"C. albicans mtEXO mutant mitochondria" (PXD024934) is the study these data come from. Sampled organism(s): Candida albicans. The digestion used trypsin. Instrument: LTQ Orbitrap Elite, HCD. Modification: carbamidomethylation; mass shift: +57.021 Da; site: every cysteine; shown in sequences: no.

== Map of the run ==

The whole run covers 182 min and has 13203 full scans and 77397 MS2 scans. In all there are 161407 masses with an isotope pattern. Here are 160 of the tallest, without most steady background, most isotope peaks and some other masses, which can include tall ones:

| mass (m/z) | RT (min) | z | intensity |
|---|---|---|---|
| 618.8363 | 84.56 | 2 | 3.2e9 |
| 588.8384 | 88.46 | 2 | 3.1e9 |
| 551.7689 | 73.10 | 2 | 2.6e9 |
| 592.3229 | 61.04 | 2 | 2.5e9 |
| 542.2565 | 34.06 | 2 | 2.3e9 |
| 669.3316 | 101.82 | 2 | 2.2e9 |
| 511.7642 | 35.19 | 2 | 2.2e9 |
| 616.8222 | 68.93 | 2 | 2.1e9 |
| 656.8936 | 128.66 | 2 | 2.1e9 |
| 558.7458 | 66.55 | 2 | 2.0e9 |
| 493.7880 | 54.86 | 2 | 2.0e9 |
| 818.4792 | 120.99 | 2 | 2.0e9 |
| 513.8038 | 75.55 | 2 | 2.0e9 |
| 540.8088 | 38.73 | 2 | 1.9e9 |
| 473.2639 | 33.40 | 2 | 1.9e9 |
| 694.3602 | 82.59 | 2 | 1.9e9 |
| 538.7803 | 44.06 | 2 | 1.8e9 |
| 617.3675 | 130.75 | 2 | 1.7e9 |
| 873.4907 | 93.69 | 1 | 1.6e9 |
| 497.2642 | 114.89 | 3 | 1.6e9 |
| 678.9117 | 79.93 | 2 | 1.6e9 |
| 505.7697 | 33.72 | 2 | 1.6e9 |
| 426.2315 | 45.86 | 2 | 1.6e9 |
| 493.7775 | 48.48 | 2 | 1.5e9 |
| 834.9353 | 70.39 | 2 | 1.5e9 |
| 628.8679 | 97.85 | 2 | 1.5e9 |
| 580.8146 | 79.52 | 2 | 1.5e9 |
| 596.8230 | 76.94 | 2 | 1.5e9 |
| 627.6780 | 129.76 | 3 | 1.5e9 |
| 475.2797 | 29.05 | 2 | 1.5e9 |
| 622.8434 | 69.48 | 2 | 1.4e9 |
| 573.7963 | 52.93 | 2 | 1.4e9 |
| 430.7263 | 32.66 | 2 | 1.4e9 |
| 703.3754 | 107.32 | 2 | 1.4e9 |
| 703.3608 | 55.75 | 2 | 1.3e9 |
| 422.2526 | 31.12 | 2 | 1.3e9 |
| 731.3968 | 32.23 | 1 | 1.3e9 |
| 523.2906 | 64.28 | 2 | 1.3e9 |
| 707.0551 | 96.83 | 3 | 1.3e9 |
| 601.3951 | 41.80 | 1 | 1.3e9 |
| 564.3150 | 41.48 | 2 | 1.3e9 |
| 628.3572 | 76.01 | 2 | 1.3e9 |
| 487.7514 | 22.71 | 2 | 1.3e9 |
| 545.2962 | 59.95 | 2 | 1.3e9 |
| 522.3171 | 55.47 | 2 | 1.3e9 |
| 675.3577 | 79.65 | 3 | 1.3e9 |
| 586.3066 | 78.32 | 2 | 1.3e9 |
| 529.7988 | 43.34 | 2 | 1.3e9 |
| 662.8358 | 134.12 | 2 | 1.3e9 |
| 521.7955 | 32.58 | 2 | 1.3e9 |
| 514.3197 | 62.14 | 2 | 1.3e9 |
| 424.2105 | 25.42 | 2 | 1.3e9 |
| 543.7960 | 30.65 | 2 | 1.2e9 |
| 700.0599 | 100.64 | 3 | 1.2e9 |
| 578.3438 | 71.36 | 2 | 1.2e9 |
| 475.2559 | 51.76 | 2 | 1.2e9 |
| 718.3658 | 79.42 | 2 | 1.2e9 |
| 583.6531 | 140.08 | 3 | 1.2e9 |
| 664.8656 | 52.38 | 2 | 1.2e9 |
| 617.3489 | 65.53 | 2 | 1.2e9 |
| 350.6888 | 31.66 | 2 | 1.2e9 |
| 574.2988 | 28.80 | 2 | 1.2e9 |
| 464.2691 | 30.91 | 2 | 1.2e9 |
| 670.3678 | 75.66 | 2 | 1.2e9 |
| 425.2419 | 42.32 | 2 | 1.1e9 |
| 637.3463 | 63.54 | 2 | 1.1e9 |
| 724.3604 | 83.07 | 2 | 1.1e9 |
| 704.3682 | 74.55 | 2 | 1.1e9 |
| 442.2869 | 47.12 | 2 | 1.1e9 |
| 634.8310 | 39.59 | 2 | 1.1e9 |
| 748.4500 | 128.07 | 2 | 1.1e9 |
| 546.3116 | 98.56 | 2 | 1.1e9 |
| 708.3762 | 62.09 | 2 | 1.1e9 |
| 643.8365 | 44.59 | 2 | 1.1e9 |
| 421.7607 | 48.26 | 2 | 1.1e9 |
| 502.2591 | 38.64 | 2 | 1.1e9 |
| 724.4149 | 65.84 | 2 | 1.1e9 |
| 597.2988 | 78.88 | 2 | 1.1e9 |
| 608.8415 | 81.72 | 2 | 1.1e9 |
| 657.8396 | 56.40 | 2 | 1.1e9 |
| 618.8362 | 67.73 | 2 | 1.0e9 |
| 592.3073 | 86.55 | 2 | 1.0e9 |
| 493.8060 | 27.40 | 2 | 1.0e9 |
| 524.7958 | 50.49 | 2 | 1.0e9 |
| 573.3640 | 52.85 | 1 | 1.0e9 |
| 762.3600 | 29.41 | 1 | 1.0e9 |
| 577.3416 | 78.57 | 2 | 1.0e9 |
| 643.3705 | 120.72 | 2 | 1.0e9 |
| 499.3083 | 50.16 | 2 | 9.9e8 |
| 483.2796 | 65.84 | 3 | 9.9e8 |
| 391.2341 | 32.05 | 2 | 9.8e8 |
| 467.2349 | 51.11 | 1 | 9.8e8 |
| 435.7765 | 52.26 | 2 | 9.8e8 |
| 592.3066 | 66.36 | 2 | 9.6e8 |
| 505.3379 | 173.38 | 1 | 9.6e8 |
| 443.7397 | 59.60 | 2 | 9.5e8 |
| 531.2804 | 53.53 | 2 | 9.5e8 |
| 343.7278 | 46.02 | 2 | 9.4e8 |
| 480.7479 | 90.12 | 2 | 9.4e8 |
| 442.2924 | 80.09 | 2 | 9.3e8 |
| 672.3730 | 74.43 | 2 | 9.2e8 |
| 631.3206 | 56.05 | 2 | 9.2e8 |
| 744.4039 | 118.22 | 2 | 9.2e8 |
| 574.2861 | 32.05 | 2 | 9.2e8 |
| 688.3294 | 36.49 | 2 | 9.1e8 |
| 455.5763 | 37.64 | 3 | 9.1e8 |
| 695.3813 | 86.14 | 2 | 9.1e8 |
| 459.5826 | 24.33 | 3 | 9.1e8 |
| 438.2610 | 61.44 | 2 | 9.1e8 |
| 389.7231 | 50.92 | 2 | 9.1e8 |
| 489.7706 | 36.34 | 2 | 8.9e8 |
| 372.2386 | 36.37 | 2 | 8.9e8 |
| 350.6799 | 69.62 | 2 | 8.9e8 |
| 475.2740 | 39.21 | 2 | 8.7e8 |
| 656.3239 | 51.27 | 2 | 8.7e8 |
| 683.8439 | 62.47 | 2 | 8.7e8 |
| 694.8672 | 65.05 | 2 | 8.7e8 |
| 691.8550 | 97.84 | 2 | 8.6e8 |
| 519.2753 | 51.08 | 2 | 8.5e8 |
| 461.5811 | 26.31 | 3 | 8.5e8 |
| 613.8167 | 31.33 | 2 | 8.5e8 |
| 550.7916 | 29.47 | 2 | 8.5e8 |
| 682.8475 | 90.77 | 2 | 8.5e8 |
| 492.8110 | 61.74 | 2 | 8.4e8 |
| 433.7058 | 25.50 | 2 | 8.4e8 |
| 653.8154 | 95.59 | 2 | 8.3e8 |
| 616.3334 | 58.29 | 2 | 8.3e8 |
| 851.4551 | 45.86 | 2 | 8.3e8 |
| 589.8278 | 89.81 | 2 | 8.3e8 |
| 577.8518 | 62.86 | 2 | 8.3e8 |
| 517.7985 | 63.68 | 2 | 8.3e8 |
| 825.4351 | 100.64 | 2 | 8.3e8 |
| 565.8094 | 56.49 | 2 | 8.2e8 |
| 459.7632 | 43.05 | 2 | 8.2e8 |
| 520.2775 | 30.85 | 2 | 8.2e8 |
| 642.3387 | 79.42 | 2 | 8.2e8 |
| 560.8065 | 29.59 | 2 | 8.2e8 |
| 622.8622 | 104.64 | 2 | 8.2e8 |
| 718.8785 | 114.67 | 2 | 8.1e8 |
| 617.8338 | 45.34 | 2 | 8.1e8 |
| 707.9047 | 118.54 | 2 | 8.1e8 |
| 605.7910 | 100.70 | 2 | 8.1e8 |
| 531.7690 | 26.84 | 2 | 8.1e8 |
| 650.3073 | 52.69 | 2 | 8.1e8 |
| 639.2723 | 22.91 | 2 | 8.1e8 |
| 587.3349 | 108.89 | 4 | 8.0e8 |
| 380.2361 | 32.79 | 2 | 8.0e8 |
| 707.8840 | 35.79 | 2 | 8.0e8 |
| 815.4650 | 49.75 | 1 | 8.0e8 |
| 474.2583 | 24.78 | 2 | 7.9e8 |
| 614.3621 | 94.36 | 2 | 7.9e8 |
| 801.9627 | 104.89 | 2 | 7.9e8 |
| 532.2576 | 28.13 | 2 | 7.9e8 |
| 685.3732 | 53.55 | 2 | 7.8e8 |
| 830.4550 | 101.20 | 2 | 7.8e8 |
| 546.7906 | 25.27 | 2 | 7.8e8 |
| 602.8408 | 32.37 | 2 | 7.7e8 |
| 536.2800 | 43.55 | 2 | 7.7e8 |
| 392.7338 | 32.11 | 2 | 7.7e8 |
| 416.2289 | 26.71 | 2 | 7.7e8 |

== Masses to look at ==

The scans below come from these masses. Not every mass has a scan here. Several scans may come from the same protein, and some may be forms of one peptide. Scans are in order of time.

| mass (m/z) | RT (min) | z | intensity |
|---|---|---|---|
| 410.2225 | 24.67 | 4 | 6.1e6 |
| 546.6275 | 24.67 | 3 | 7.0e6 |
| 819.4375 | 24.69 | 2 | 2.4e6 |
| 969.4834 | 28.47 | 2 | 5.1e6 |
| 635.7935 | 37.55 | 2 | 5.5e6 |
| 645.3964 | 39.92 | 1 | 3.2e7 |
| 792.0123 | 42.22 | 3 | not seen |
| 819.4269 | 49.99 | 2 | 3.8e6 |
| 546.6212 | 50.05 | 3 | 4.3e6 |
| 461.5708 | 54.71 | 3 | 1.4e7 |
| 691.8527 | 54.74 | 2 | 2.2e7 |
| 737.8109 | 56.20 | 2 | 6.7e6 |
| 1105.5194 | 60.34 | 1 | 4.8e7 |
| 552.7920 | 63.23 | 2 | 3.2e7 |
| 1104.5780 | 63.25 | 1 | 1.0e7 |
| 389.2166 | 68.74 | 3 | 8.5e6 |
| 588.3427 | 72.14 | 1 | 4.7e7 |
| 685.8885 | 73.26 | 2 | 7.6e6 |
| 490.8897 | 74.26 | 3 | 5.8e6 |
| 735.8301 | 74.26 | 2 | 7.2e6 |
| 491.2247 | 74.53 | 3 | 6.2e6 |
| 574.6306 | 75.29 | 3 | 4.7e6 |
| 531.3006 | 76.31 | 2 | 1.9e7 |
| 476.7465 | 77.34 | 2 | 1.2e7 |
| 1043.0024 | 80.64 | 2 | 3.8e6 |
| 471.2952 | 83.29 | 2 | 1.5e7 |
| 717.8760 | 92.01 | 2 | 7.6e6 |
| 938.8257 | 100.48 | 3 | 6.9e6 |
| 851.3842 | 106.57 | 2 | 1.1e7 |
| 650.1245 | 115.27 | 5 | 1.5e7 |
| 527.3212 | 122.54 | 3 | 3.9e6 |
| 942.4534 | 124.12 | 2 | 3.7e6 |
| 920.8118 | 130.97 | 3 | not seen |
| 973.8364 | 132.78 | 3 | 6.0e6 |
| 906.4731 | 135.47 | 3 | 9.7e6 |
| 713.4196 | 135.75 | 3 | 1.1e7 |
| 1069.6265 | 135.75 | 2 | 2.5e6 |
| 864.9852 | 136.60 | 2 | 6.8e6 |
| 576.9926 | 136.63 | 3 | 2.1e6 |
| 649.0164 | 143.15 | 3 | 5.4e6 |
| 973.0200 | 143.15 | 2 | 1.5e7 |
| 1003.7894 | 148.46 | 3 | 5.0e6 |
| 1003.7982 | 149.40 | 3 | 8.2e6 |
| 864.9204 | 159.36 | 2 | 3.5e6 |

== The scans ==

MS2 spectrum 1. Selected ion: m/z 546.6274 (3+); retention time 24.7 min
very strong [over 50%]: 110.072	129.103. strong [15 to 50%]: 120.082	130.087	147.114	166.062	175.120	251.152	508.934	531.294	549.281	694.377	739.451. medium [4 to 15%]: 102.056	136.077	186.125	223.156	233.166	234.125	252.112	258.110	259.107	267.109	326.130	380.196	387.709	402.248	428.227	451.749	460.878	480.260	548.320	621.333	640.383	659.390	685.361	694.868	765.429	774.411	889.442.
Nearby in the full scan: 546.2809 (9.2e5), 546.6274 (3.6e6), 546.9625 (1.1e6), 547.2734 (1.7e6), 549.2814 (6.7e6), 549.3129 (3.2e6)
Peak assignments:
- 175.120: y1 +R
- 402.248: y3 +LN
- 531.294: y4 +E
- 659.390: y5 +K
- 774.411: y6 +D
- 387.709: y6^2
- 889.442: y7 +D
- 694.377: y11^2
- 508.934: y12^3 +H
- 251.152: b2 +LH
- 380.196: b3 +E
- 621.333: b5 +QL
- 685.361: y11-H2O^2
- 223.156: a2
- 102.056: immonium E
- 110.072: immonium H
Candidates, best first: {"LHEQLKDDKELNR": "almost certain"}

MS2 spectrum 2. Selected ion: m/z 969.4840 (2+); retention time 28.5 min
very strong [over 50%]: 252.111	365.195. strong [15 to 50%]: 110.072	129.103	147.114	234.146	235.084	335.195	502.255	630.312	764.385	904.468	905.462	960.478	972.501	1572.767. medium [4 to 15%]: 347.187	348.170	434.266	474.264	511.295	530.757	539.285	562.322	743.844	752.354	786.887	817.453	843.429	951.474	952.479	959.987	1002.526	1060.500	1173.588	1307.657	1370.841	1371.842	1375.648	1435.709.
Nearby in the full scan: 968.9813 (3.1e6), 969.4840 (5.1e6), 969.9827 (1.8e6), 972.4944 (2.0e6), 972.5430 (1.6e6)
Peak assignments:
- 147.114: y1 +K
- 234.146: y2 +S
- 335.195: y3 +T
- 434.266: y4 +V
- 562.322: y5 +Q
- 764.385: y7 +SD
- 1307.657: y12
- 1435.709: y13 +Q
- 1572.767: y14 +H
- 786.887: y14^2
- 843.429: y15^2 +L
- 252.111: b2 +NH
- 365.195: b3 +L
- 502.255: b4 +H
- 630.312: b5 +Q
- 1060.500: b9
- 530.757: b9^2
- 1173.588: b10 +I
- 1375.648: b12 +SD
- 752.354: b13^2 +Q
- 129.103: y1-H2O
- 235.084: b2-NH3
- 347.187: b3-H2O
- 348.170: b3-NH3
- 743.844: b13-NH3^2
- 959.987: precursor-H2O^2
- 960.478: precursor-NH3^2
- 110.072: immonium H
Candidates, best first: {"NHLHQTNTNISDQVTSK at M+1": "almost certain"}

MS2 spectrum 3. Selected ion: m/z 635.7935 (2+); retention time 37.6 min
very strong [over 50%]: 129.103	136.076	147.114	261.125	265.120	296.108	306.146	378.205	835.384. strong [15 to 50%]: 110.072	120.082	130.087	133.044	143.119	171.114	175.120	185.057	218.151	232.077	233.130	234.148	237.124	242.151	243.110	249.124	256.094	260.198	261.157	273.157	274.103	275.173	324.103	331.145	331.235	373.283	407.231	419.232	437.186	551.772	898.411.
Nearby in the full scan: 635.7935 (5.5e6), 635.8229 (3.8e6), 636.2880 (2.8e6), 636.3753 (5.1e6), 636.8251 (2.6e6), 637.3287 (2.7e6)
Peak assignments:
- 147.114: y1 +K
- 218.151: y2 +A
- 275.173: y3 +G
- 898.411: y8
- 274.103: b3 +DSA
- 129.103: y1-H2O
- 130.087: y1-NH3
- 185.057: b2-H2O
- 256.094: b3-H2O
- 133.044: immonium C(cam)
- 136.076: immonium Y
Candidates, best first: {"DSAVNSVCYGAK": "highly likely"}

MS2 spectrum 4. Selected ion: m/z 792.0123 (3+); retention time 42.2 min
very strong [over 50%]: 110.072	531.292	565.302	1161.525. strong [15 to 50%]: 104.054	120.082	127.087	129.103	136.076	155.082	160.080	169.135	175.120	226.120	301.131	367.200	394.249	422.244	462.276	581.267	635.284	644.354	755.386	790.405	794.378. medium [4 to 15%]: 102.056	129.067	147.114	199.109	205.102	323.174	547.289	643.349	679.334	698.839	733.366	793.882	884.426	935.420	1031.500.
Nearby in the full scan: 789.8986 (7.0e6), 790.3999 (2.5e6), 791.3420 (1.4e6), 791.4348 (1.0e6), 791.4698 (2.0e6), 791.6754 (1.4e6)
Peak assignments:
- 175.120: y1 +R
- 531.292: y5
- 755.386: y7 +SH
- 884.426: y8 +E
- 1031.500: y9 +F
- 205.102: a2
- 102.056: immonium E
- 104.054: immonium M
- 110.072: immonium H
- 120.082: immonium F
- 136.076: immonium Y
Candidates, best first: {"MTEDDDKQTNYFESHPGTTR at M+2": "highly likely"}

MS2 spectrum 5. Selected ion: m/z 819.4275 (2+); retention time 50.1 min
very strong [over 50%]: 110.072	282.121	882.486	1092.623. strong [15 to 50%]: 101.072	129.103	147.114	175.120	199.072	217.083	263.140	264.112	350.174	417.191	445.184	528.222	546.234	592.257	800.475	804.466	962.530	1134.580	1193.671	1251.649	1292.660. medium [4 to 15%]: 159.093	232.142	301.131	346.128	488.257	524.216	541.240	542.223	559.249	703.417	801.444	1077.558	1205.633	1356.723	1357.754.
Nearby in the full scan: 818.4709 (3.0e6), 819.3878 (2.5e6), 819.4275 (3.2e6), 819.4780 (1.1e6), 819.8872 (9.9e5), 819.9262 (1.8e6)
Peak assignments:
- 175.120: y1 +R
- 882.486: y9
- 1092.623: y11 +PI
- 1193.671: y12 +T
- 1356.723: y13 +Y
- 282.121: b3 +SGH
- 445.184: b4 +Y
- 546.234: b5 +T
- 264.112: b3-H2O
- 528.222: b5-H2O
- 417.191: a4
- 301.131: int HY
- 110.072: immonium H
Candidates, best first: {"SGHYTPIPAGSAPLNR": "highly likely"}

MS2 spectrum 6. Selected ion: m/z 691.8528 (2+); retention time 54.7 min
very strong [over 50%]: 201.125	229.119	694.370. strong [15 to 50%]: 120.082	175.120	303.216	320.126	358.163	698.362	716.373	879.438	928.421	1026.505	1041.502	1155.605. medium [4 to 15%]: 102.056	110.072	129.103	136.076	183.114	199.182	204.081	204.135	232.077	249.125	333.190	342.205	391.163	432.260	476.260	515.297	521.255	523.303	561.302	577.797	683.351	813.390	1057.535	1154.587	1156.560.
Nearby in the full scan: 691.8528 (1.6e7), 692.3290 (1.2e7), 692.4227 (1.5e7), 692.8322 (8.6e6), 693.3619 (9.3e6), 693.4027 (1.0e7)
Peak assignments:
- 175.120: y1 +R
- 333.190: y3 +TG
- 432.260: y4 +V
- 561.302: y5 +E
- 698.362: y6 +H
- 813.390: y7 +D
- 928.421: y8 +D
- 1041.502: y9 +I
- 521.255: y9^2
- 1154.587: y10 +L
- 577.797: y10^2
- 229.119: b2 +EV
- 342.205: b3 +L
- 102.056: a1
- 201.125: a2
- 110.072: immonium H
Candidates, best first: {"EVLIDDHEVTGR": "almost certain"}
Likely co-fragmented peptide: DIEFYSNPDKR (2+, m/z 692.33): y2 303.216, b3 358.163, y4 515.297, y6 716.373, y7 879.438, y8 1026.505

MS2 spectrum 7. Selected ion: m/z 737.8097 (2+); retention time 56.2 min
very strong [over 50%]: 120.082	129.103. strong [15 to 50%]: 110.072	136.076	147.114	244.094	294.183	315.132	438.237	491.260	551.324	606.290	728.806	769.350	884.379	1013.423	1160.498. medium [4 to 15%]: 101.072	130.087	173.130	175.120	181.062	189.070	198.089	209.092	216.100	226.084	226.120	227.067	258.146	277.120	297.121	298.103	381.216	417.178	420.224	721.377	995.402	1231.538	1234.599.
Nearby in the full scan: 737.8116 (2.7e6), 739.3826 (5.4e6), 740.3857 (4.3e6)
Peak assignments:
- 175.120: y1 +R
- 420.224: y4 +SAS
- 491.260: y5 +A
- 606.290: y6 +D
- 769.350: y7 +Y
- 884.379: y8 +D
- 1013.423: y9 +E
- 1160.498: y10 +F
- 1231.538: y11 +A
- 244.094: b2 +QD
- 315.132: b3 +A
- 995.402: y9-H2O
- 226.084: b2-H2O
- 227.067: b2-NH3
- 297.121: b3-H2O
- 298.103: b3-NH3
- 101.072: a1
- 216.100: a2
- 728.806: precursor-H2O^2
- 277.120: int FE
- 120.082: immonium F
- 136.076: immonium Y
Candidates, best first: {"QDAFEDYDASASR": "almost certain"}

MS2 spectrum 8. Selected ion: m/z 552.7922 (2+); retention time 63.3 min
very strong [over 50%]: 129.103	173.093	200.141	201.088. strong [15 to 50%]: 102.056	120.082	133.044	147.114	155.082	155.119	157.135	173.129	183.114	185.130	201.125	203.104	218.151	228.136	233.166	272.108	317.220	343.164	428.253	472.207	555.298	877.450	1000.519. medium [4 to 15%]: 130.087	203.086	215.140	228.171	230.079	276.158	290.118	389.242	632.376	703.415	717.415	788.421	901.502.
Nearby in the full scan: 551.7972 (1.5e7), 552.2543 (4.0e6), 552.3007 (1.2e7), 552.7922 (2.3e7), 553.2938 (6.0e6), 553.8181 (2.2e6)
Peak assignments:
- 147.114: y1 +K
- 276.158: y2 +E
- 389.242: y3 +L
- 717.415: y6 +NTL
- 877.450: y7 +C
- 228.136: b2 +NL
- 129.103: y1-H2O
- 130.087: y1-NH3
- 200.141: a2
- 102.056: immonium E
- 133.044: immonium C(cam)
Candidates, best first: {"NLCNTLLEK": "almost certain"}

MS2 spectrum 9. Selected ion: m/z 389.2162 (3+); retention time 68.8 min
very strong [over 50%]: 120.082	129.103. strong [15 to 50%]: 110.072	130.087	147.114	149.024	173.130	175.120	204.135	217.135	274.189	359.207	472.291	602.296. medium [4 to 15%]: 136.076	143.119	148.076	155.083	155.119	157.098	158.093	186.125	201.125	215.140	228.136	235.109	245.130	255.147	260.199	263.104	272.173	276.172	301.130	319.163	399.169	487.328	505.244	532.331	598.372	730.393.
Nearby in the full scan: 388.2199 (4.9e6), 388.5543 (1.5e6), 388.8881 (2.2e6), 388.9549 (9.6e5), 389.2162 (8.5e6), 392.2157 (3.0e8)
Peak assignments: no ion series assigned
Candidates, best first: no peptide assigned

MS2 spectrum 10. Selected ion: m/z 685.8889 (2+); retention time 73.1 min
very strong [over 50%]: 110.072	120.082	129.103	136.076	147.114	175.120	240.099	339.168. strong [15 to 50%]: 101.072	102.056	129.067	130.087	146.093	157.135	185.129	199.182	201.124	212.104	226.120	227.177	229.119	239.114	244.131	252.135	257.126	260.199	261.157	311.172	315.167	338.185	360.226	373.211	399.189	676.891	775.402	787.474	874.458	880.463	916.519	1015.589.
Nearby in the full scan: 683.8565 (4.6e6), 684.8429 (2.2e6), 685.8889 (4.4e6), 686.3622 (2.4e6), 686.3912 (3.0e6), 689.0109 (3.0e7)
Peak assignments:
- 147.114: y1 +K
- 261.157: y2 +N
- 360.226: y3 +V
- 787.474: y7
- 916.519: y8 +E
- 1015.589: y9 +V
- 257.126: b2 +QQ
- 129.103: y1-H2O
- 130.087: y1-NH3
- 244.131: y2-NH3
- 239.114: b2-H2O
- 240.099: b2-NH3
- 338.185: b3-H2O
- 339.168: b3-NH3
- 880.463: b8-H2O
- 101.072: a1
- 676.891: precursor-H2O^2
- 315.167: int LNS
- 102.056: immonium E
Candidates, best first: {"QQVVELNSIVNK": "almost certain"}

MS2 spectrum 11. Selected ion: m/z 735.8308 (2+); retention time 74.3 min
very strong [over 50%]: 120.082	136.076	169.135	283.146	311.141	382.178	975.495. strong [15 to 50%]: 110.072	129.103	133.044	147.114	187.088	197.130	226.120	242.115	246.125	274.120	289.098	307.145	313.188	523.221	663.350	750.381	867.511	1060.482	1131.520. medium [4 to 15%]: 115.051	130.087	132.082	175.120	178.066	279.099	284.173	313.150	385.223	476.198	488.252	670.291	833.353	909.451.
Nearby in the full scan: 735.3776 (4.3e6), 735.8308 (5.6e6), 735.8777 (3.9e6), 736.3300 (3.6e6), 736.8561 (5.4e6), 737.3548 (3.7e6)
Peak assignments:
- 147.114: y1 +K
- 284.173: y2 +H
- 385.223: y3 +T
- 909.451: y7
- 274.120: b2 +SW
- 129.103: y1-H2O
- 130.087: y1-NH3
- 246.125: a2
- 110.072: immonium H
- 120.082: immonium F
- 133.044: immonium C(cam)
- 136.076: immonium Y
Candidates, best first: {"SWCQFYDVTHK": "almost certain"}
Likely co-fragmented peptide: SGPVAGGIYFSECK (2+, m/z 736.35): b3 242.115, y2 307.145, y4 523.221, y5 670.291, y6 833.353, y9 1060.482, y10 1131.520

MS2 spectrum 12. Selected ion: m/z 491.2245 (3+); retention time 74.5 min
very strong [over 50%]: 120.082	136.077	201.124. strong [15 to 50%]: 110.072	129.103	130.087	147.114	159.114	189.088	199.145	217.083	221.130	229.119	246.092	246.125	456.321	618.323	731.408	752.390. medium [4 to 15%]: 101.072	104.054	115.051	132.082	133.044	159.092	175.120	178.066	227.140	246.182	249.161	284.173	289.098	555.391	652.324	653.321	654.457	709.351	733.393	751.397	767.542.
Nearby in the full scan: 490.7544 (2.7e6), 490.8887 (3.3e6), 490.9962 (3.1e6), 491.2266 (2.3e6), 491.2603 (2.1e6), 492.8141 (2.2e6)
Peak assignments: no ion series assigned
Candidates, best first: no peptide assigned

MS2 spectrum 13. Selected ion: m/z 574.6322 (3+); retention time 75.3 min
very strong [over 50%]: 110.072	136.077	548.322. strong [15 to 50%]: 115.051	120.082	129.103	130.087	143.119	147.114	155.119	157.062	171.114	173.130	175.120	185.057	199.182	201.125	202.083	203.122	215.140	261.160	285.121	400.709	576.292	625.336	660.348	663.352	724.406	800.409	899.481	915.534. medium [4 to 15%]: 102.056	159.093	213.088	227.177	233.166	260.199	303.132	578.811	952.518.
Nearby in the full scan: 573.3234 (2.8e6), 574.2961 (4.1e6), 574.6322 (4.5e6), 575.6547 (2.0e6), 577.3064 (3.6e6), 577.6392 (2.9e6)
Peak assignments:
- 175.120: y1 +R
- 548.322: y4 +PYI
- 663.352: y5 +D
- 800.409: y6 +H
- 400.709: y6^2
- 899.481: y7 +V
- 578.811: y10^2 +SGI
- 660.348: y11^2 +Y
- 202.083: b2 +SN
- 303.132: b3 +T
- 185.057: b2-NH3
- 285.121: b3-H2O
- 143.119: int GI-CO
- 171.114: int GI
- 173.130: int TV-CO
- 201.125: int TV
- 213.088: int DP
- 110.072: immonium H
- 136.077: immonium Y
Candidates, best first: {"SNTVYSGIVHDPYIR at M+1": "almost certain"}

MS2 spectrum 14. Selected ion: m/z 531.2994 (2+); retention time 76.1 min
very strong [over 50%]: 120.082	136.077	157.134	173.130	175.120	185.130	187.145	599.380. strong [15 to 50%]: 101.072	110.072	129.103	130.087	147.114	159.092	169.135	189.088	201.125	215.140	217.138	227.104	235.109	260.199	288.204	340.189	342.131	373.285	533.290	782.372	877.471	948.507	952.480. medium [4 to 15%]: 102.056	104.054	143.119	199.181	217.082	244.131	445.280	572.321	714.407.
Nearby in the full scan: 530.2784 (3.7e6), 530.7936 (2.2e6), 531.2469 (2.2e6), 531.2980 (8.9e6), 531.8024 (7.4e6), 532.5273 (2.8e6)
Peak assignments:
- 147.114: y1 +K
- 260.199: y2 +L
- 373.285: y3 +L
- 599.380: y5 +PE
- 714.407: y6 +D
- 877.471: y7 +Y
- 948.507: y8 +A
- 185.130: b2 +IA
- 129.103: y1-H2O
- 130.087: y1-NH3
- 157.134: a2
- 340.189: int PEL
- 342.131: int DPE
- 102.056: immonium E
- 136.077: immonium Y
Candidates, best first: {"IAYDPELLK": "almost certain"}

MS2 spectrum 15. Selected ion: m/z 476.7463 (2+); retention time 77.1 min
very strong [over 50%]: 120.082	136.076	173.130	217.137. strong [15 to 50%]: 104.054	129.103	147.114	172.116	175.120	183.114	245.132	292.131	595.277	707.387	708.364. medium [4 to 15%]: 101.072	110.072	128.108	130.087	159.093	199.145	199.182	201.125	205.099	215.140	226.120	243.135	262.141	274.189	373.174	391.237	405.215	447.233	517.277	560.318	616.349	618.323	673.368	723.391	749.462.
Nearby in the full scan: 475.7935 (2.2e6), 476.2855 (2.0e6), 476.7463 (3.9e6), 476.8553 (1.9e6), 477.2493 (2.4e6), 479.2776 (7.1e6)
Peak assignments:
- 147.114: y1 +K
- 262.141: y2 +D
- 595.277: y5 +GFE
- 708.364: y6 +I
- 245.132: b2 +ML
- 129.103: y1-H2O
- 130.087: y1-NH3
- 373.174: y3-H2O
- 217.137: a2
- 104.054: immonium M
- 120.082: immonium F
Candidates, best first: {"MLIGFEDK": "almost certain"}

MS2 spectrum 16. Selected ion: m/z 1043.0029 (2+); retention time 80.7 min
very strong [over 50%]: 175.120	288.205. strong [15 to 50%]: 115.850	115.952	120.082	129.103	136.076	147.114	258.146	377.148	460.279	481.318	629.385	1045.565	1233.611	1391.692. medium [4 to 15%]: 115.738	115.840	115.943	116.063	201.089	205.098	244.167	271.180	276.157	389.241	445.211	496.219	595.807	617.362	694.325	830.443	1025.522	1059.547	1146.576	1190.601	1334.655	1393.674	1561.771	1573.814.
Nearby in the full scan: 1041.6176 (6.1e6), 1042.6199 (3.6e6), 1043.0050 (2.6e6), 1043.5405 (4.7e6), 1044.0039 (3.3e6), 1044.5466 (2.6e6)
Peak assignments:
- 147.114: y1 +K
- 276.157: y2 +E
- 389.241: y3 +I
- 460.279: y4 +A
- 830.443: y7 +NQQ
- 1059.547: y9 +TQ
- 1146.576: y10 +S
- 1233.611: y11 +S
- 1334.655: y12 +T
- 1391.692: y13 +G
- 205.098: b2 +FG
- 377.148: b4 +GD
- 694.325: b7 +FGL
- 129.103: y1-H2O
- 258.146: y2-H2O
- 120.082: immonium F
Candidates, best first: {"FGGDFGLGTSSTQNQQAIEK": "almost certain"}

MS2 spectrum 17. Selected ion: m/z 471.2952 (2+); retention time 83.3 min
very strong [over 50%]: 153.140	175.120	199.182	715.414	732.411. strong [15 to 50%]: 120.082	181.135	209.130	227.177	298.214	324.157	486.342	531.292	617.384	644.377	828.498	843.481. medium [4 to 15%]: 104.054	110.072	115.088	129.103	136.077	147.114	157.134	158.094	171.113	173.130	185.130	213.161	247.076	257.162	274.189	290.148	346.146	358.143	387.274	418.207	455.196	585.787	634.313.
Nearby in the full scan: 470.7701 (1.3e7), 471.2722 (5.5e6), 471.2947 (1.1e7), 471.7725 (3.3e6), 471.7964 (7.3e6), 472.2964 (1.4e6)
Peak assignments:
- 175.120: y1 +R
- 290.148: y2 +D
- 418.207: y3 +Q
- 531.292: y4 +L
- 644.377: y5 +L
- 715.414: y6 +A
- 828.498: y7 +L
- 227.177: b2 +LL
- 298.214: b3 +A
- 158.094: y1-NH3
- 199.182: a2
- 157.134: int LA-CO
- 185.130: int LA
Candidates, best first: {"LLALLQDR": "almost certain"}

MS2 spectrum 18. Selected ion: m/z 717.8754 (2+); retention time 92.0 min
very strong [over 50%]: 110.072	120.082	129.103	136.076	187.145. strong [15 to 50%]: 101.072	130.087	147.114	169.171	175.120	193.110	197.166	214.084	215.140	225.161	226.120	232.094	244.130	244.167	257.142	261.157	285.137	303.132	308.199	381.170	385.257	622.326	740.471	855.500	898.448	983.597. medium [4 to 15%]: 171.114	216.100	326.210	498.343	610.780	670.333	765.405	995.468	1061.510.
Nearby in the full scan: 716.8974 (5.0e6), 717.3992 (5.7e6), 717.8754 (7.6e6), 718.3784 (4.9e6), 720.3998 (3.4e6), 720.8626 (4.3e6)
Peak assignments:
- 147.114: y1 +K
- 261.157: y2 +N
- 285.137: b2 +HF
- 670.333: b6
- 898.448: b8 +LD
- 1061.510: b9 +Y
- 129.103: y1-H2O
- 130.087: y1-NH3
- 244.130: y2-NH3
- 381.170: b3-H2O
- 257.142: a2
- 171.114: int GI
- 216.100: int NT
- 110.072: immonium H
- 120.082: immonium F
- 136.076: immonium Y
Candidates, best first: {"HFNTGILDYINK": "almost certain"}

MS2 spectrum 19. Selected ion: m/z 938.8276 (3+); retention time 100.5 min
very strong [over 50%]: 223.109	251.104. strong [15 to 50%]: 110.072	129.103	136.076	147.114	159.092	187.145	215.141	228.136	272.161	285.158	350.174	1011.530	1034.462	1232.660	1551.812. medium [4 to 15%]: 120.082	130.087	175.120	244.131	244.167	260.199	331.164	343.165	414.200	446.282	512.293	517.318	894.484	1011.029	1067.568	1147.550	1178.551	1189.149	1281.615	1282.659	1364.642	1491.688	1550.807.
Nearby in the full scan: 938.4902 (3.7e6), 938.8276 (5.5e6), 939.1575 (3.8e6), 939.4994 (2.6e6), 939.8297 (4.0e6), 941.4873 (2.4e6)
Peak assignments:
- 147.114: y1 +K
- 260.199: y2 +I
- 446.282: y3 +W
- 517.318: y4 +A
- 1550.807: y14
- 1011.029: y18^2
- 1067.568: y19^2 +I
- 1189.149: y22^2 +SGV
- 1232.660: y23^2 +S
- 251.104: b2 +SY
- 350.174: b3 +V
- 129.103: y1-H2O
- 130.087: y1-NH3
- 223.109: a2
- 228.136: int IN
- 244.131: int DK
- 331.164: int VSSG
- 343.165: int NLD
- 110.072: immonium H
- 136.076: immonium Y
- 159.092: immonium W
- 1011.530: y18^2+i
- 1551.812: y14+i
Candidates, best first: {"SYVSSGVINLDKPSNPSSHEVVAWIK at M+1": "highly likely"}

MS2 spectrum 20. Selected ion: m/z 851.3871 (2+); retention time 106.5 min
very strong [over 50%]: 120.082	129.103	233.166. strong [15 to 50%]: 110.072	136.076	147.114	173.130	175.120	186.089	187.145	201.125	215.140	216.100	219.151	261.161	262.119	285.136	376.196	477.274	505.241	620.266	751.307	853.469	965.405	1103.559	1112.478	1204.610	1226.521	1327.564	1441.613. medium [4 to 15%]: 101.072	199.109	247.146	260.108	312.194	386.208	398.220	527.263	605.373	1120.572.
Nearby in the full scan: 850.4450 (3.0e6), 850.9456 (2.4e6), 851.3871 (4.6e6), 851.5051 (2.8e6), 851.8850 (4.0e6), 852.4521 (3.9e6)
Peak assignments:
- 175.120: y1 +R
- 376.196: y3 +SN
- 505.241: y4 +E
- 620.266: y5 +D
- 751.307: y6 +M
- 965.405: y8 +DV
- 1112.478: y9 +F
- 1226.521: y10 +N
- 1327.564: y11 +T
- 1441.613: y12 +N
- 261.161: b2 +LF
- 233.166: a2
- 216.100: int NT
- 262.119: int FN
- 120.082: immonium F
Candidates, best first: {"LFNTNFDVMDESNR": "almost certain"}

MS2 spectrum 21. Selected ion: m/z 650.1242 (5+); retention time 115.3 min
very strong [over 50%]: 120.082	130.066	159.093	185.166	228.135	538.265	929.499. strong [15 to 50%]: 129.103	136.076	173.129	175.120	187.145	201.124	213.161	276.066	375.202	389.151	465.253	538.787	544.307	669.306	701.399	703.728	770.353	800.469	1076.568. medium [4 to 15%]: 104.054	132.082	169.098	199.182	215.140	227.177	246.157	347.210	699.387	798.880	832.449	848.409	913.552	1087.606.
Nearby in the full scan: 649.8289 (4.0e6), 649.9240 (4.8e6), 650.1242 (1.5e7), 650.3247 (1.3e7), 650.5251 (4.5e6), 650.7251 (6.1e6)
Peak assignments:
- 175.120: y1 +R
- 375.202: y3 +AE
- 538.265: y4 +Y
- 669.306: y5 +M
- 770.353: y6 +T
- 213.161: b2 +LV
- 185.166: a2
- 104.054: immonium M
- 120.082: immonium F
- 136.076: immonium Y
- 159.093: immonium W
Candidates, best first: {"LVVSNELFKPEYHHDVPIDGWTMYAER at M+1": "about even"}

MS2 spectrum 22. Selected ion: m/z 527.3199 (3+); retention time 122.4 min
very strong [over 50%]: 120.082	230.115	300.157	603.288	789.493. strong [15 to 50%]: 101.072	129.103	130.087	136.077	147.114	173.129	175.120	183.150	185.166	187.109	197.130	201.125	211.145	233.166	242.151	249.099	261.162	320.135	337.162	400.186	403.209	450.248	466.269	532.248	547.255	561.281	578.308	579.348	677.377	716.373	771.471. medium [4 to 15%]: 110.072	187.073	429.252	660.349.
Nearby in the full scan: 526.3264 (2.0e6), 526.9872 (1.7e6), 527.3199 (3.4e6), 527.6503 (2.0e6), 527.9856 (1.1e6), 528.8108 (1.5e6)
Peak assignments:
- 147.114: y1 +K
- 466.269: y4 +TFA
- 579.348: y5 +L
- 789.493: y7 +PI
- 337.162: b3 +QHA
- 450.248: b4 +L
- 578.308: b5 +Q
- 677.377: b6 +V
- 129.103: y1-H2O
- 130.087: y1-NH3
- 201.125: y2-NH3
- 249.099: b2-NH3
- 320.135: b3-NH3
- 561.281: b5-NH3
- 660.349: b6-NH3
- 101.072: a1
- 183.150: int LP-CO
- 211.145: int LP
- 242.151: int LQ
- 110.072: immonium H
- 120.082: immonium F
Candidates, best first: {"QHALQVLPILTFAK at M+1": "almost certain"}

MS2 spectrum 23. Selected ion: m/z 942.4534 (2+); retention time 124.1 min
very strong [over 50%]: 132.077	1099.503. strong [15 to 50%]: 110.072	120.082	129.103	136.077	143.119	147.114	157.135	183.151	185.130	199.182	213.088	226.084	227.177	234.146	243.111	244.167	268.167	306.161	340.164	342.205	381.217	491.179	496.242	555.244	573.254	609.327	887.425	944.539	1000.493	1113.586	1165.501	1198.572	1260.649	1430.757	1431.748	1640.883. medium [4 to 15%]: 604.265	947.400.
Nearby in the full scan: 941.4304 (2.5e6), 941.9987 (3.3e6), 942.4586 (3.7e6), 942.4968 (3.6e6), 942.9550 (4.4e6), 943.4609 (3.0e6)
Peak assignments:
- 147.114: y1 +K
- 234.146: y2 +S
- 496.242: y4 +FD
- 609.327: y5 +I
- 887.425: y7 +YD
- 1099.503: y9 +PD
- 1198.572: y10 +V
- 185.130: b2 +LA
- 573.254: b6
- 129.103: y1-H2O
- 555.244: b6-H2O
- 157.135: a2
- 342.205: int EIV
- 491.179: int PDYD
- 604.265: int PDYDI
- 120.082: immonium F
- 136.077: immonium Y
Candidates, best first: {"LADGSEIVPDYDIFDSK": "almost certain"}

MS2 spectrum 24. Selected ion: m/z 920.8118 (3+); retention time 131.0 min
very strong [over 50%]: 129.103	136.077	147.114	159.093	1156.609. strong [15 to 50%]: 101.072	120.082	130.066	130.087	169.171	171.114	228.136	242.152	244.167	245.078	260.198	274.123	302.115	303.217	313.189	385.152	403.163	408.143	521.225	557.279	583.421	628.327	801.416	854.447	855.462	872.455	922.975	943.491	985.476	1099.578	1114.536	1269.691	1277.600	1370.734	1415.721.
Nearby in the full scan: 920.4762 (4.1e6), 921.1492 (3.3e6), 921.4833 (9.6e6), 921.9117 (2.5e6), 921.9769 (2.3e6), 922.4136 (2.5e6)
Peak assignments:
- 147.114: y1 +K
- 260.198: y2 +L
- 583.421: y5 +PLL
- 245.078: b2 +ED
- 408.143: b3 +Y
- 521.225: b4 +I
- 129.103: y1-H2O
- 130.087: y1-NH3
- 101.072: immonium Q
- 136.077: immonium Y
- 159.093: immonium W
Candidates, best first: {"EDYIIKPESVSPSNDTSQWPLLLK at M+1": "about even", "EDYIIKPESVSPSN[Deamidated]DTSQWPLLLK": "less likely", "EDYIIKPESVSPSNDTSQ[Deamidated]WPLLLK": "less likely"}
A deamidated peptide is hard to tell from a heavier isotope of the unmodified one.

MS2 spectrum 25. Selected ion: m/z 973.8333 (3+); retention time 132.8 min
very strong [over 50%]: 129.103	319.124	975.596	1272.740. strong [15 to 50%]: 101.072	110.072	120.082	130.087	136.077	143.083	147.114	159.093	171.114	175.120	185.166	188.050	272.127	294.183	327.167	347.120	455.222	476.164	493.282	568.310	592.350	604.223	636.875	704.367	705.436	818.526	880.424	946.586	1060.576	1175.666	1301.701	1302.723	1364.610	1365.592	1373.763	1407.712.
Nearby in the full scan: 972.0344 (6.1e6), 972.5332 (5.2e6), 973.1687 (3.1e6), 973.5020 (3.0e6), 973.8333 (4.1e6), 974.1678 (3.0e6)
Peak assignments:
- 147.114: y1 +K
- 294.183: y2 +F
- 493.282: y4 +AQ
- 592.350: y5 +V
- 705.436: y6 +L
- 818.526: y7 +I
- 946.586: y8 +Q
- 1272.740: y11 +PTQ
- 636.875: y11^2
- 347.120: b2 +CW
- 476.164: b3 +E
- 604.223: b4 +Q
- 129.103: y1-H2O
- 130.087: y1-NH3
- 319.124: a2
- 171.114: int VA
- 327.167: int PTQ
- 568.310: int PTQQI
- 101.072: immonium Q
- 120.082: immonium F
- 159.093: immonium W
Candidates, best first: {"CWEQIETN[Deamidated]KDLDLPTQQILVAQFK at M+1": "about even", "CWEQIETNKDLDLPTQQILVAQFK at M+2": "about even"}
A deamidated peptide is hard to tell from a heavier isotope of the unmodified one.

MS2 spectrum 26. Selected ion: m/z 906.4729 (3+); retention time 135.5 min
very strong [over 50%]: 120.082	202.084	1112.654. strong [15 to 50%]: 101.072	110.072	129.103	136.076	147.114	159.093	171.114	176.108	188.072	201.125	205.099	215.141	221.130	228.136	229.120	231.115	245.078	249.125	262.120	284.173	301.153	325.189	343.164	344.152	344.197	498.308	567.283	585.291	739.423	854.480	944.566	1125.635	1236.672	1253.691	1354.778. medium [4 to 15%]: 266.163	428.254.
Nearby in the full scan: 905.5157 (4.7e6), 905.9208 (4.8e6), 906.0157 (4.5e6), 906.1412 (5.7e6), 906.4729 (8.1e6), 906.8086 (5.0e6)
Peak assignments:
- 147.114: y1 +K
- 284.173: y2 +H
- 498.308: y4 +TI
- 854.480: y7 +EQV
- 1125.635: y10 +GTI
- 1253.691: y11 +Q
- 249.125: b2 +FT
- 129.103: y1-H2O
- 266.163: y2-H2O
- 1236.672: y11-NH3
- 231.115: b2-H2O
- 344.197: b3-H2O
- 221.130: a2
- 101.072: immonium Q
- 110.072: immonium H
- 120.082: immonium F
Candidates, best first: {"FTITNQSVDLDEVQGTIEQVTIHK at M+2": "highly likely"}

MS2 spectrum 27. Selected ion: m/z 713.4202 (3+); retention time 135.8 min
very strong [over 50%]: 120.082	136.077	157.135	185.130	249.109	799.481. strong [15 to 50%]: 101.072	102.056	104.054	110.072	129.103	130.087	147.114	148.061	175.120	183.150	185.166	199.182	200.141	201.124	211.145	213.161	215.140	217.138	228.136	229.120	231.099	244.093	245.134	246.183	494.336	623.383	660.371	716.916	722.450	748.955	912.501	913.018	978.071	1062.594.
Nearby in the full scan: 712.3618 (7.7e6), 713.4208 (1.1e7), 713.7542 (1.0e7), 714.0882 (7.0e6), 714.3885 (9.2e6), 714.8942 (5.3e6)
Peak assignments:
- 147.114: y1 +K
- 246.183: y2 +V
- 748.955: y14^2
- 799.481: y15^2 +T
- 185.130: b2 +AL
- 129.103: y1-H2O
- 130.087: y1-NH3
- 157.135: a2
- 101.072: immonium Q
- 102.056: immonium E
- 120.082: immonium F
Candidates, best first: {"ALENLTGALFQRPPLISAVK": "highly likely"}

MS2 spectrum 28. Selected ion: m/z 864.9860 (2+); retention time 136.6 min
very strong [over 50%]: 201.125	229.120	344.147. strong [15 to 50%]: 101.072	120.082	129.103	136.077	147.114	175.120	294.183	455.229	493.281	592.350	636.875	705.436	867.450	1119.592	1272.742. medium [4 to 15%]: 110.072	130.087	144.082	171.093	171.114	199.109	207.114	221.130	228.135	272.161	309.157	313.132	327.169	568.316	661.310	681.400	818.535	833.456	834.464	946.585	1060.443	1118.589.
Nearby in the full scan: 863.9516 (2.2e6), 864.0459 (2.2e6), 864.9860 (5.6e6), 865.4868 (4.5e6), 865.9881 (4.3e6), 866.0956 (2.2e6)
Peak assignments:
- 147.114: y1 +K
- 294.183: y2 +F
- 493.281: y4 +AQ
- 592.350: y5 +V
- 705.436: y6 +L
- 946.585: y8 +QI
- 1272.742: y11 +PTQ
- 636.875: y11^2
- 229.120: b2 +DL
- 344.147: b3 +D
- 129.103: y1-H2O
- 130.087: y1-NH3
- 201.125: a2
- 171.114: int VA
- 199.109: int PT
- 309.157: int PTQ-H2O
- 327.169: int PTQ
- 455.229: int PTQQ
- 568.316: int PTQQI
- 681.400: int PTQQIL
- 101.072: immonium Q
- 120.082: immonium F
Candidates, best first: {"DLDLPTQQILVAQFK": "almost certain"}

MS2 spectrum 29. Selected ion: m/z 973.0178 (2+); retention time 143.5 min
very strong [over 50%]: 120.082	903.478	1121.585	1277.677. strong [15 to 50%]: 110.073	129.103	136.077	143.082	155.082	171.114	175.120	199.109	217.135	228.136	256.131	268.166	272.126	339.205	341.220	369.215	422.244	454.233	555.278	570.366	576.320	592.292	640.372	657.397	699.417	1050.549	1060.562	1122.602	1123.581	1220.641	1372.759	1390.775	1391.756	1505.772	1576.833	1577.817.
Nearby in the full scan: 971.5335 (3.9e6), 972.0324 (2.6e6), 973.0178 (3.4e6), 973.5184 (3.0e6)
Peak assignments:
- 175.120: y1 +R
- 592.292: y5
- 903.478: y8 +PTI
- 1050.549: y9 +F
- 1121.585: y10 +A
- 1220.641: y11 +V
- 1277.677: y12 +G
- 1390.775: y13 +I
- 1505.772: y14 +D
- 1576.833: y15 +A
- 199.109: b2 +TP
- 256.131: b3 +G
- 369.215: b4 +L
- 555.278: b6 +AD
- 1372.759: y13-H2O
- 422.244: b5-H2O
- 171.114: a2
- 228.136: a3
- 341.220: a4
- 155.082: int PG
- 268.166: int PGL
- 339.205: int PGLA
- 454.233: int PGLAD
- 120.082: immonium F
Candidates, best first: {"TPGLADIGVAFPTIGSICR": "almost certain"}

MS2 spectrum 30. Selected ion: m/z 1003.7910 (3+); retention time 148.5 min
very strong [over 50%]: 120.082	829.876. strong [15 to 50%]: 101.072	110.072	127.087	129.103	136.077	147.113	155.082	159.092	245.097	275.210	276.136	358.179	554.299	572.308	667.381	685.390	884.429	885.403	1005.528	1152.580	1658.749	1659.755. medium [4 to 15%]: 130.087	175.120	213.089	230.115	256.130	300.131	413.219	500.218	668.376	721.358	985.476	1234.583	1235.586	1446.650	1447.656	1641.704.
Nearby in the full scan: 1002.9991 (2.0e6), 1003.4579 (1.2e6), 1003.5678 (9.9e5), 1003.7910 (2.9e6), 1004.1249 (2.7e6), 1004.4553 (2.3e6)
Peak assignments:
- 147.113: y1 +K
- 275.210: y2 +K
- 721.358: y6
- 884.429: y7 +Y
- 985.476: y8 +T
- 1446.650: y12
- 1658.749: y14 +PN[Deamidated]
- 829.876: y14^2
- 155.082: b2 +GP
- 256.130: b3 +T
- 1447.656: b13
- 129.103: y1-H2O
- 130.087: y1-NH3
- 1641.704: y14-NH3
- 885.403: y15-NH3^2
- 500.218: b5-NH3
- 127.087: a2
- 213.089: int PN[Deamidated]
- 230.115: int QT
- 276.136: int FQ
- 101.072: immonium Q
- 120.082: immonium F
- 136.077: immonium Y
- 159.092: immonium W
- 1659.755: y14+i
Candidates, best first: {"GPTNFGWDSIFQPN[Deamidated]GFEQTYAEMDKK at M+1": "highly likely", "GPTNFGWDSIFQPNGFEQ[Deamidated]TYAEMDKK at M+1": "less likely"}

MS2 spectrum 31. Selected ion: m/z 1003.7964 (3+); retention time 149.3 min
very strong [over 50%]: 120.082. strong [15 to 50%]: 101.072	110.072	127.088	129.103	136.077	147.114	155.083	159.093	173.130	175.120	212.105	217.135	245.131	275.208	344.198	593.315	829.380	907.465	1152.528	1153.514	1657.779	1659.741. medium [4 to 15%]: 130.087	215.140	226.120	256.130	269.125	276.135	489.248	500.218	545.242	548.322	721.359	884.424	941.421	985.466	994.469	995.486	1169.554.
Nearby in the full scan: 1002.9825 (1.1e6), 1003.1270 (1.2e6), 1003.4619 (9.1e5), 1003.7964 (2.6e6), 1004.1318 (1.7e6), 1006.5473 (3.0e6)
Peak assignments:
- 147.114: y1 +K
- 275.208: y2 +K
- 721.359: y6
- 884.424: y7 +Y
- 985.466: y8 +T
- 1657.779: y14
- 829.380: y14^2
- 155.083: b2 +GP
- 256.130: b3 +T
- 129.103: y1-H2O
- 130.087: y1-NH3
- 500.218: b5-NH3
- 127.088: a2
- 212.105: int PN
- 226.120: int QP
- 269.125: int PNG
- 276.135: int FQ
- 545.242: int PNGFE
- 101.072: immonium Q
- 120.082: immonium F
- 136.077: immonium Y
- 159.093: immonium W
Candidates, best first: {"GPTNFGWDSIFQPNGFEQTYAEMDKK at M+2": "highly likely"}

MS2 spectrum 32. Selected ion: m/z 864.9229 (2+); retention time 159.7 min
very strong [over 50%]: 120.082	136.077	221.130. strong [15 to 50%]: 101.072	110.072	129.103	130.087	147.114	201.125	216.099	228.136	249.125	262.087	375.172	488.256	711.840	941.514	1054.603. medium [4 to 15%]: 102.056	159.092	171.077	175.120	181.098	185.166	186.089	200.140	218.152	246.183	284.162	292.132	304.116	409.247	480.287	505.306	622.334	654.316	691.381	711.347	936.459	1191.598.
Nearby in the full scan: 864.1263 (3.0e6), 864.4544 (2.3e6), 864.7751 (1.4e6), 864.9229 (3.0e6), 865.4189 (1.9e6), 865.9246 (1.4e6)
Peak assignments:
- 147.114: y1 +K
- 218.152: y2 +A
- 505.306: y5 +SSL
- 691.381: y6 +W
- 936.459: y8 +NM
- 249.125: b2 +TF
- 129.103: y1-H2O
- 130.087: y1-NH3
- 200.140: y2-H2O
- 201.125: y2-NH3
- 221.130: a2
- 304.116: int TSD
- 101.072: immonium Q
- 120.082: immonium F
- 159.092: immonium W
Candidates, best first: {"TFTSDLQNMWSSLAK": "highly likely"}

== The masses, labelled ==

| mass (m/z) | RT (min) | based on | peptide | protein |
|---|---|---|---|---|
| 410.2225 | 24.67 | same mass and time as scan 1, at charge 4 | LHEQLKDDKELNR | CBF5 |
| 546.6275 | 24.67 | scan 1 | LHEQLKDDKELNR | CBF5 |
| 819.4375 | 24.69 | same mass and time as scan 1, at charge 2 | LHEQLKDDKELNR | CBF5 |
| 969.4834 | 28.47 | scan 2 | NHLHQTNTNISDQVTSK at M+1 | Regulator of phospholipase D SRF1 (A0A1D8PJA1) |
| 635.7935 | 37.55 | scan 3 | DSAVNSVCYGAK | CBF5 |
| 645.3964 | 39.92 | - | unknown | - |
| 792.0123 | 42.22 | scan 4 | MTEDDDKQTNYFESHPGTTR at M+2 | Regulator of phospholipase D SRF1 (A0A1D8PJA1) |
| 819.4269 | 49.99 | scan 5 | SGHYTPIPAGSAPLNR | CBF5 |
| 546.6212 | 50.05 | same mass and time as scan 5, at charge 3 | SGHYTPIPAGSAPLNR | CBF5 |
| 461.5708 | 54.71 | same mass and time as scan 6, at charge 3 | EVLIDDHEVTGR | SEY1 |
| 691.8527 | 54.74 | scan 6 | EVLIDDHEVTGR | SEY1 |
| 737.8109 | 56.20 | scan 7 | QDAFEDYDASASR | SEY1 |
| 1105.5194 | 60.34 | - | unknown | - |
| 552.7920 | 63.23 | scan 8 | NLCNTLLEK | SEY1 |
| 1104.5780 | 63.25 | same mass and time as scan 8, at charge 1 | NLCNTLLEK | SEY1 |
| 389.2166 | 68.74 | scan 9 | unknown | - |
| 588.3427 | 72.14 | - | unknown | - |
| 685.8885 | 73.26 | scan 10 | QQVVELNSIVNK | a variant or close relative of SEY1 |
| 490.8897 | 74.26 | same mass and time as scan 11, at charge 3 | SWCQFYDVTHK | SEY1 |
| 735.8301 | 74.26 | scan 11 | SWCQFYDVTHK | SEY1 |
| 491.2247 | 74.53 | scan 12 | unknown | - |
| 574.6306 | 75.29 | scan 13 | SNTVYSGIVHDPYIR at M+1 | Regulator of phospholipase D SRF1 (A0A1D8PJA1) |
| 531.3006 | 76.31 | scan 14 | IAYDPELLK | Regulator of phospholipase D SRF1 (A0A1D8PJA1) |
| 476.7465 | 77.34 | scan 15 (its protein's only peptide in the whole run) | MLIGFEDK | HAM1 (rests on one peptide) |
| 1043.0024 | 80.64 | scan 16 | FGGDFGLGTSSTQNQQAIEK | SEY1 |
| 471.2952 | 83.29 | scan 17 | LLALLQDR | SEY1 |
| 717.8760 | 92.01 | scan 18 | HFNTGILDYINK | SEY1 |
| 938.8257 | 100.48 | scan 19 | SYVSSGVINLDKPSNPSSHEVVAWIK at M+1 | CBF5 |
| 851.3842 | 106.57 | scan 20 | LFNTNFDVMDESNR | SEY1 |
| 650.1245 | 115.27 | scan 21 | LVVSNELFKPEYHHDVPIDGWTMYAER at M+1 (uncertain) | SEY1, if the peptide is right |
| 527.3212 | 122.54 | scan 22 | QHALQVLPILTFAK at M+1 | SEY1 |
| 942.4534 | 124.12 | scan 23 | LADGSEIVPDYDIFDSK | SEY1 |
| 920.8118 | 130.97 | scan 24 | EDYIIKPESVSPSNDTSQWPLLLK at M+1 (uncertain) | CBF5 |
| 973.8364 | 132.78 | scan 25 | CWEQIETN[Deamidated]KDLDLPTQQILVAQFK at M+1 (uncertain) | SEY1 |
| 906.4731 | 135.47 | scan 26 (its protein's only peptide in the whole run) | FTITNQSVDLDEVQGTIEQVTIHK at M+2 | HAM1 (rests on one peptide) |
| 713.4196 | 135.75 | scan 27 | ALENLTGALFQRPPLISAVK | CBF5 |
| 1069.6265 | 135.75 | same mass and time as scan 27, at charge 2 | ALENLTGALFQRPPLISAVK | CBF5 |
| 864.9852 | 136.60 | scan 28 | DLDLPTQQILVAQFK | SEY1 |
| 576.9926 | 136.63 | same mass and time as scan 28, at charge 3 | DLDLPTQQILVAQFK | SEY1 |
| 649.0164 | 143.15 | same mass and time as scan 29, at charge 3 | TPGLADIGVAFPTIGSICR | Regulator of phospholipase D SRF1 (A0A1D8PJA1) |
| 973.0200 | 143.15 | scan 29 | TPGLADIGVAFPTIGSICR | Regulator of phospholipase D SRF1 (A0A1D8PJA1) |
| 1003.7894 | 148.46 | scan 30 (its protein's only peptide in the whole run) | GPTNFGWDSIFQPN[Deamidated]GFEQTYAEMDKK at M+1 | HAM1 (rests on one peptide) |
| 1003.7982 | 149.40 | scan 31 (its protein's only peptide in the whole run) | GPTNFGWDSIFQPNGFEQTYAEMDKK at M+2 | HAM1 (rests on one peptide) |
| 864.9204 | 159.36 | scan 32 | TFTSDLQNMWSSLAK | SEY1 |

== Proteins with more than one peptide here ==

- Scans 1, 3, 5, 19, 24 and 27: 6 peptides of H/ACA ribonucleoprotein complex subunit CBF5 (CBF5, O43101). These scans cover residues 5-28, 37-52, 56-81, 130-162 and 274-285 of its 479 residues.
- Scans 2, 4, 13, 14 and 29: 5 peptides of Regulator of phospholipase D SRF1 (CAALFM_C301690WA, A0A1D8PJA1). These scans cover residues 1-20, 77-93, 104-118, 142-150 and 343-361 of its 400 residues.
- Scans 6, 7, 8, 10, 11, 16, 17, 18, 20, 22, 23, 25, 28 and 32: 14 peptides of Protein SEY1 (SEY1, Q9C0L9) or of its close relatives. Scan 21 may belong here too.
- Scans 15, 26, 30 and 31: 3 peptides of Inosine triphosphate pyrophosphatase (HAM1, Q59N80). These scans cover residues 44-67, 114-121 and 155-180 of its 202 residues.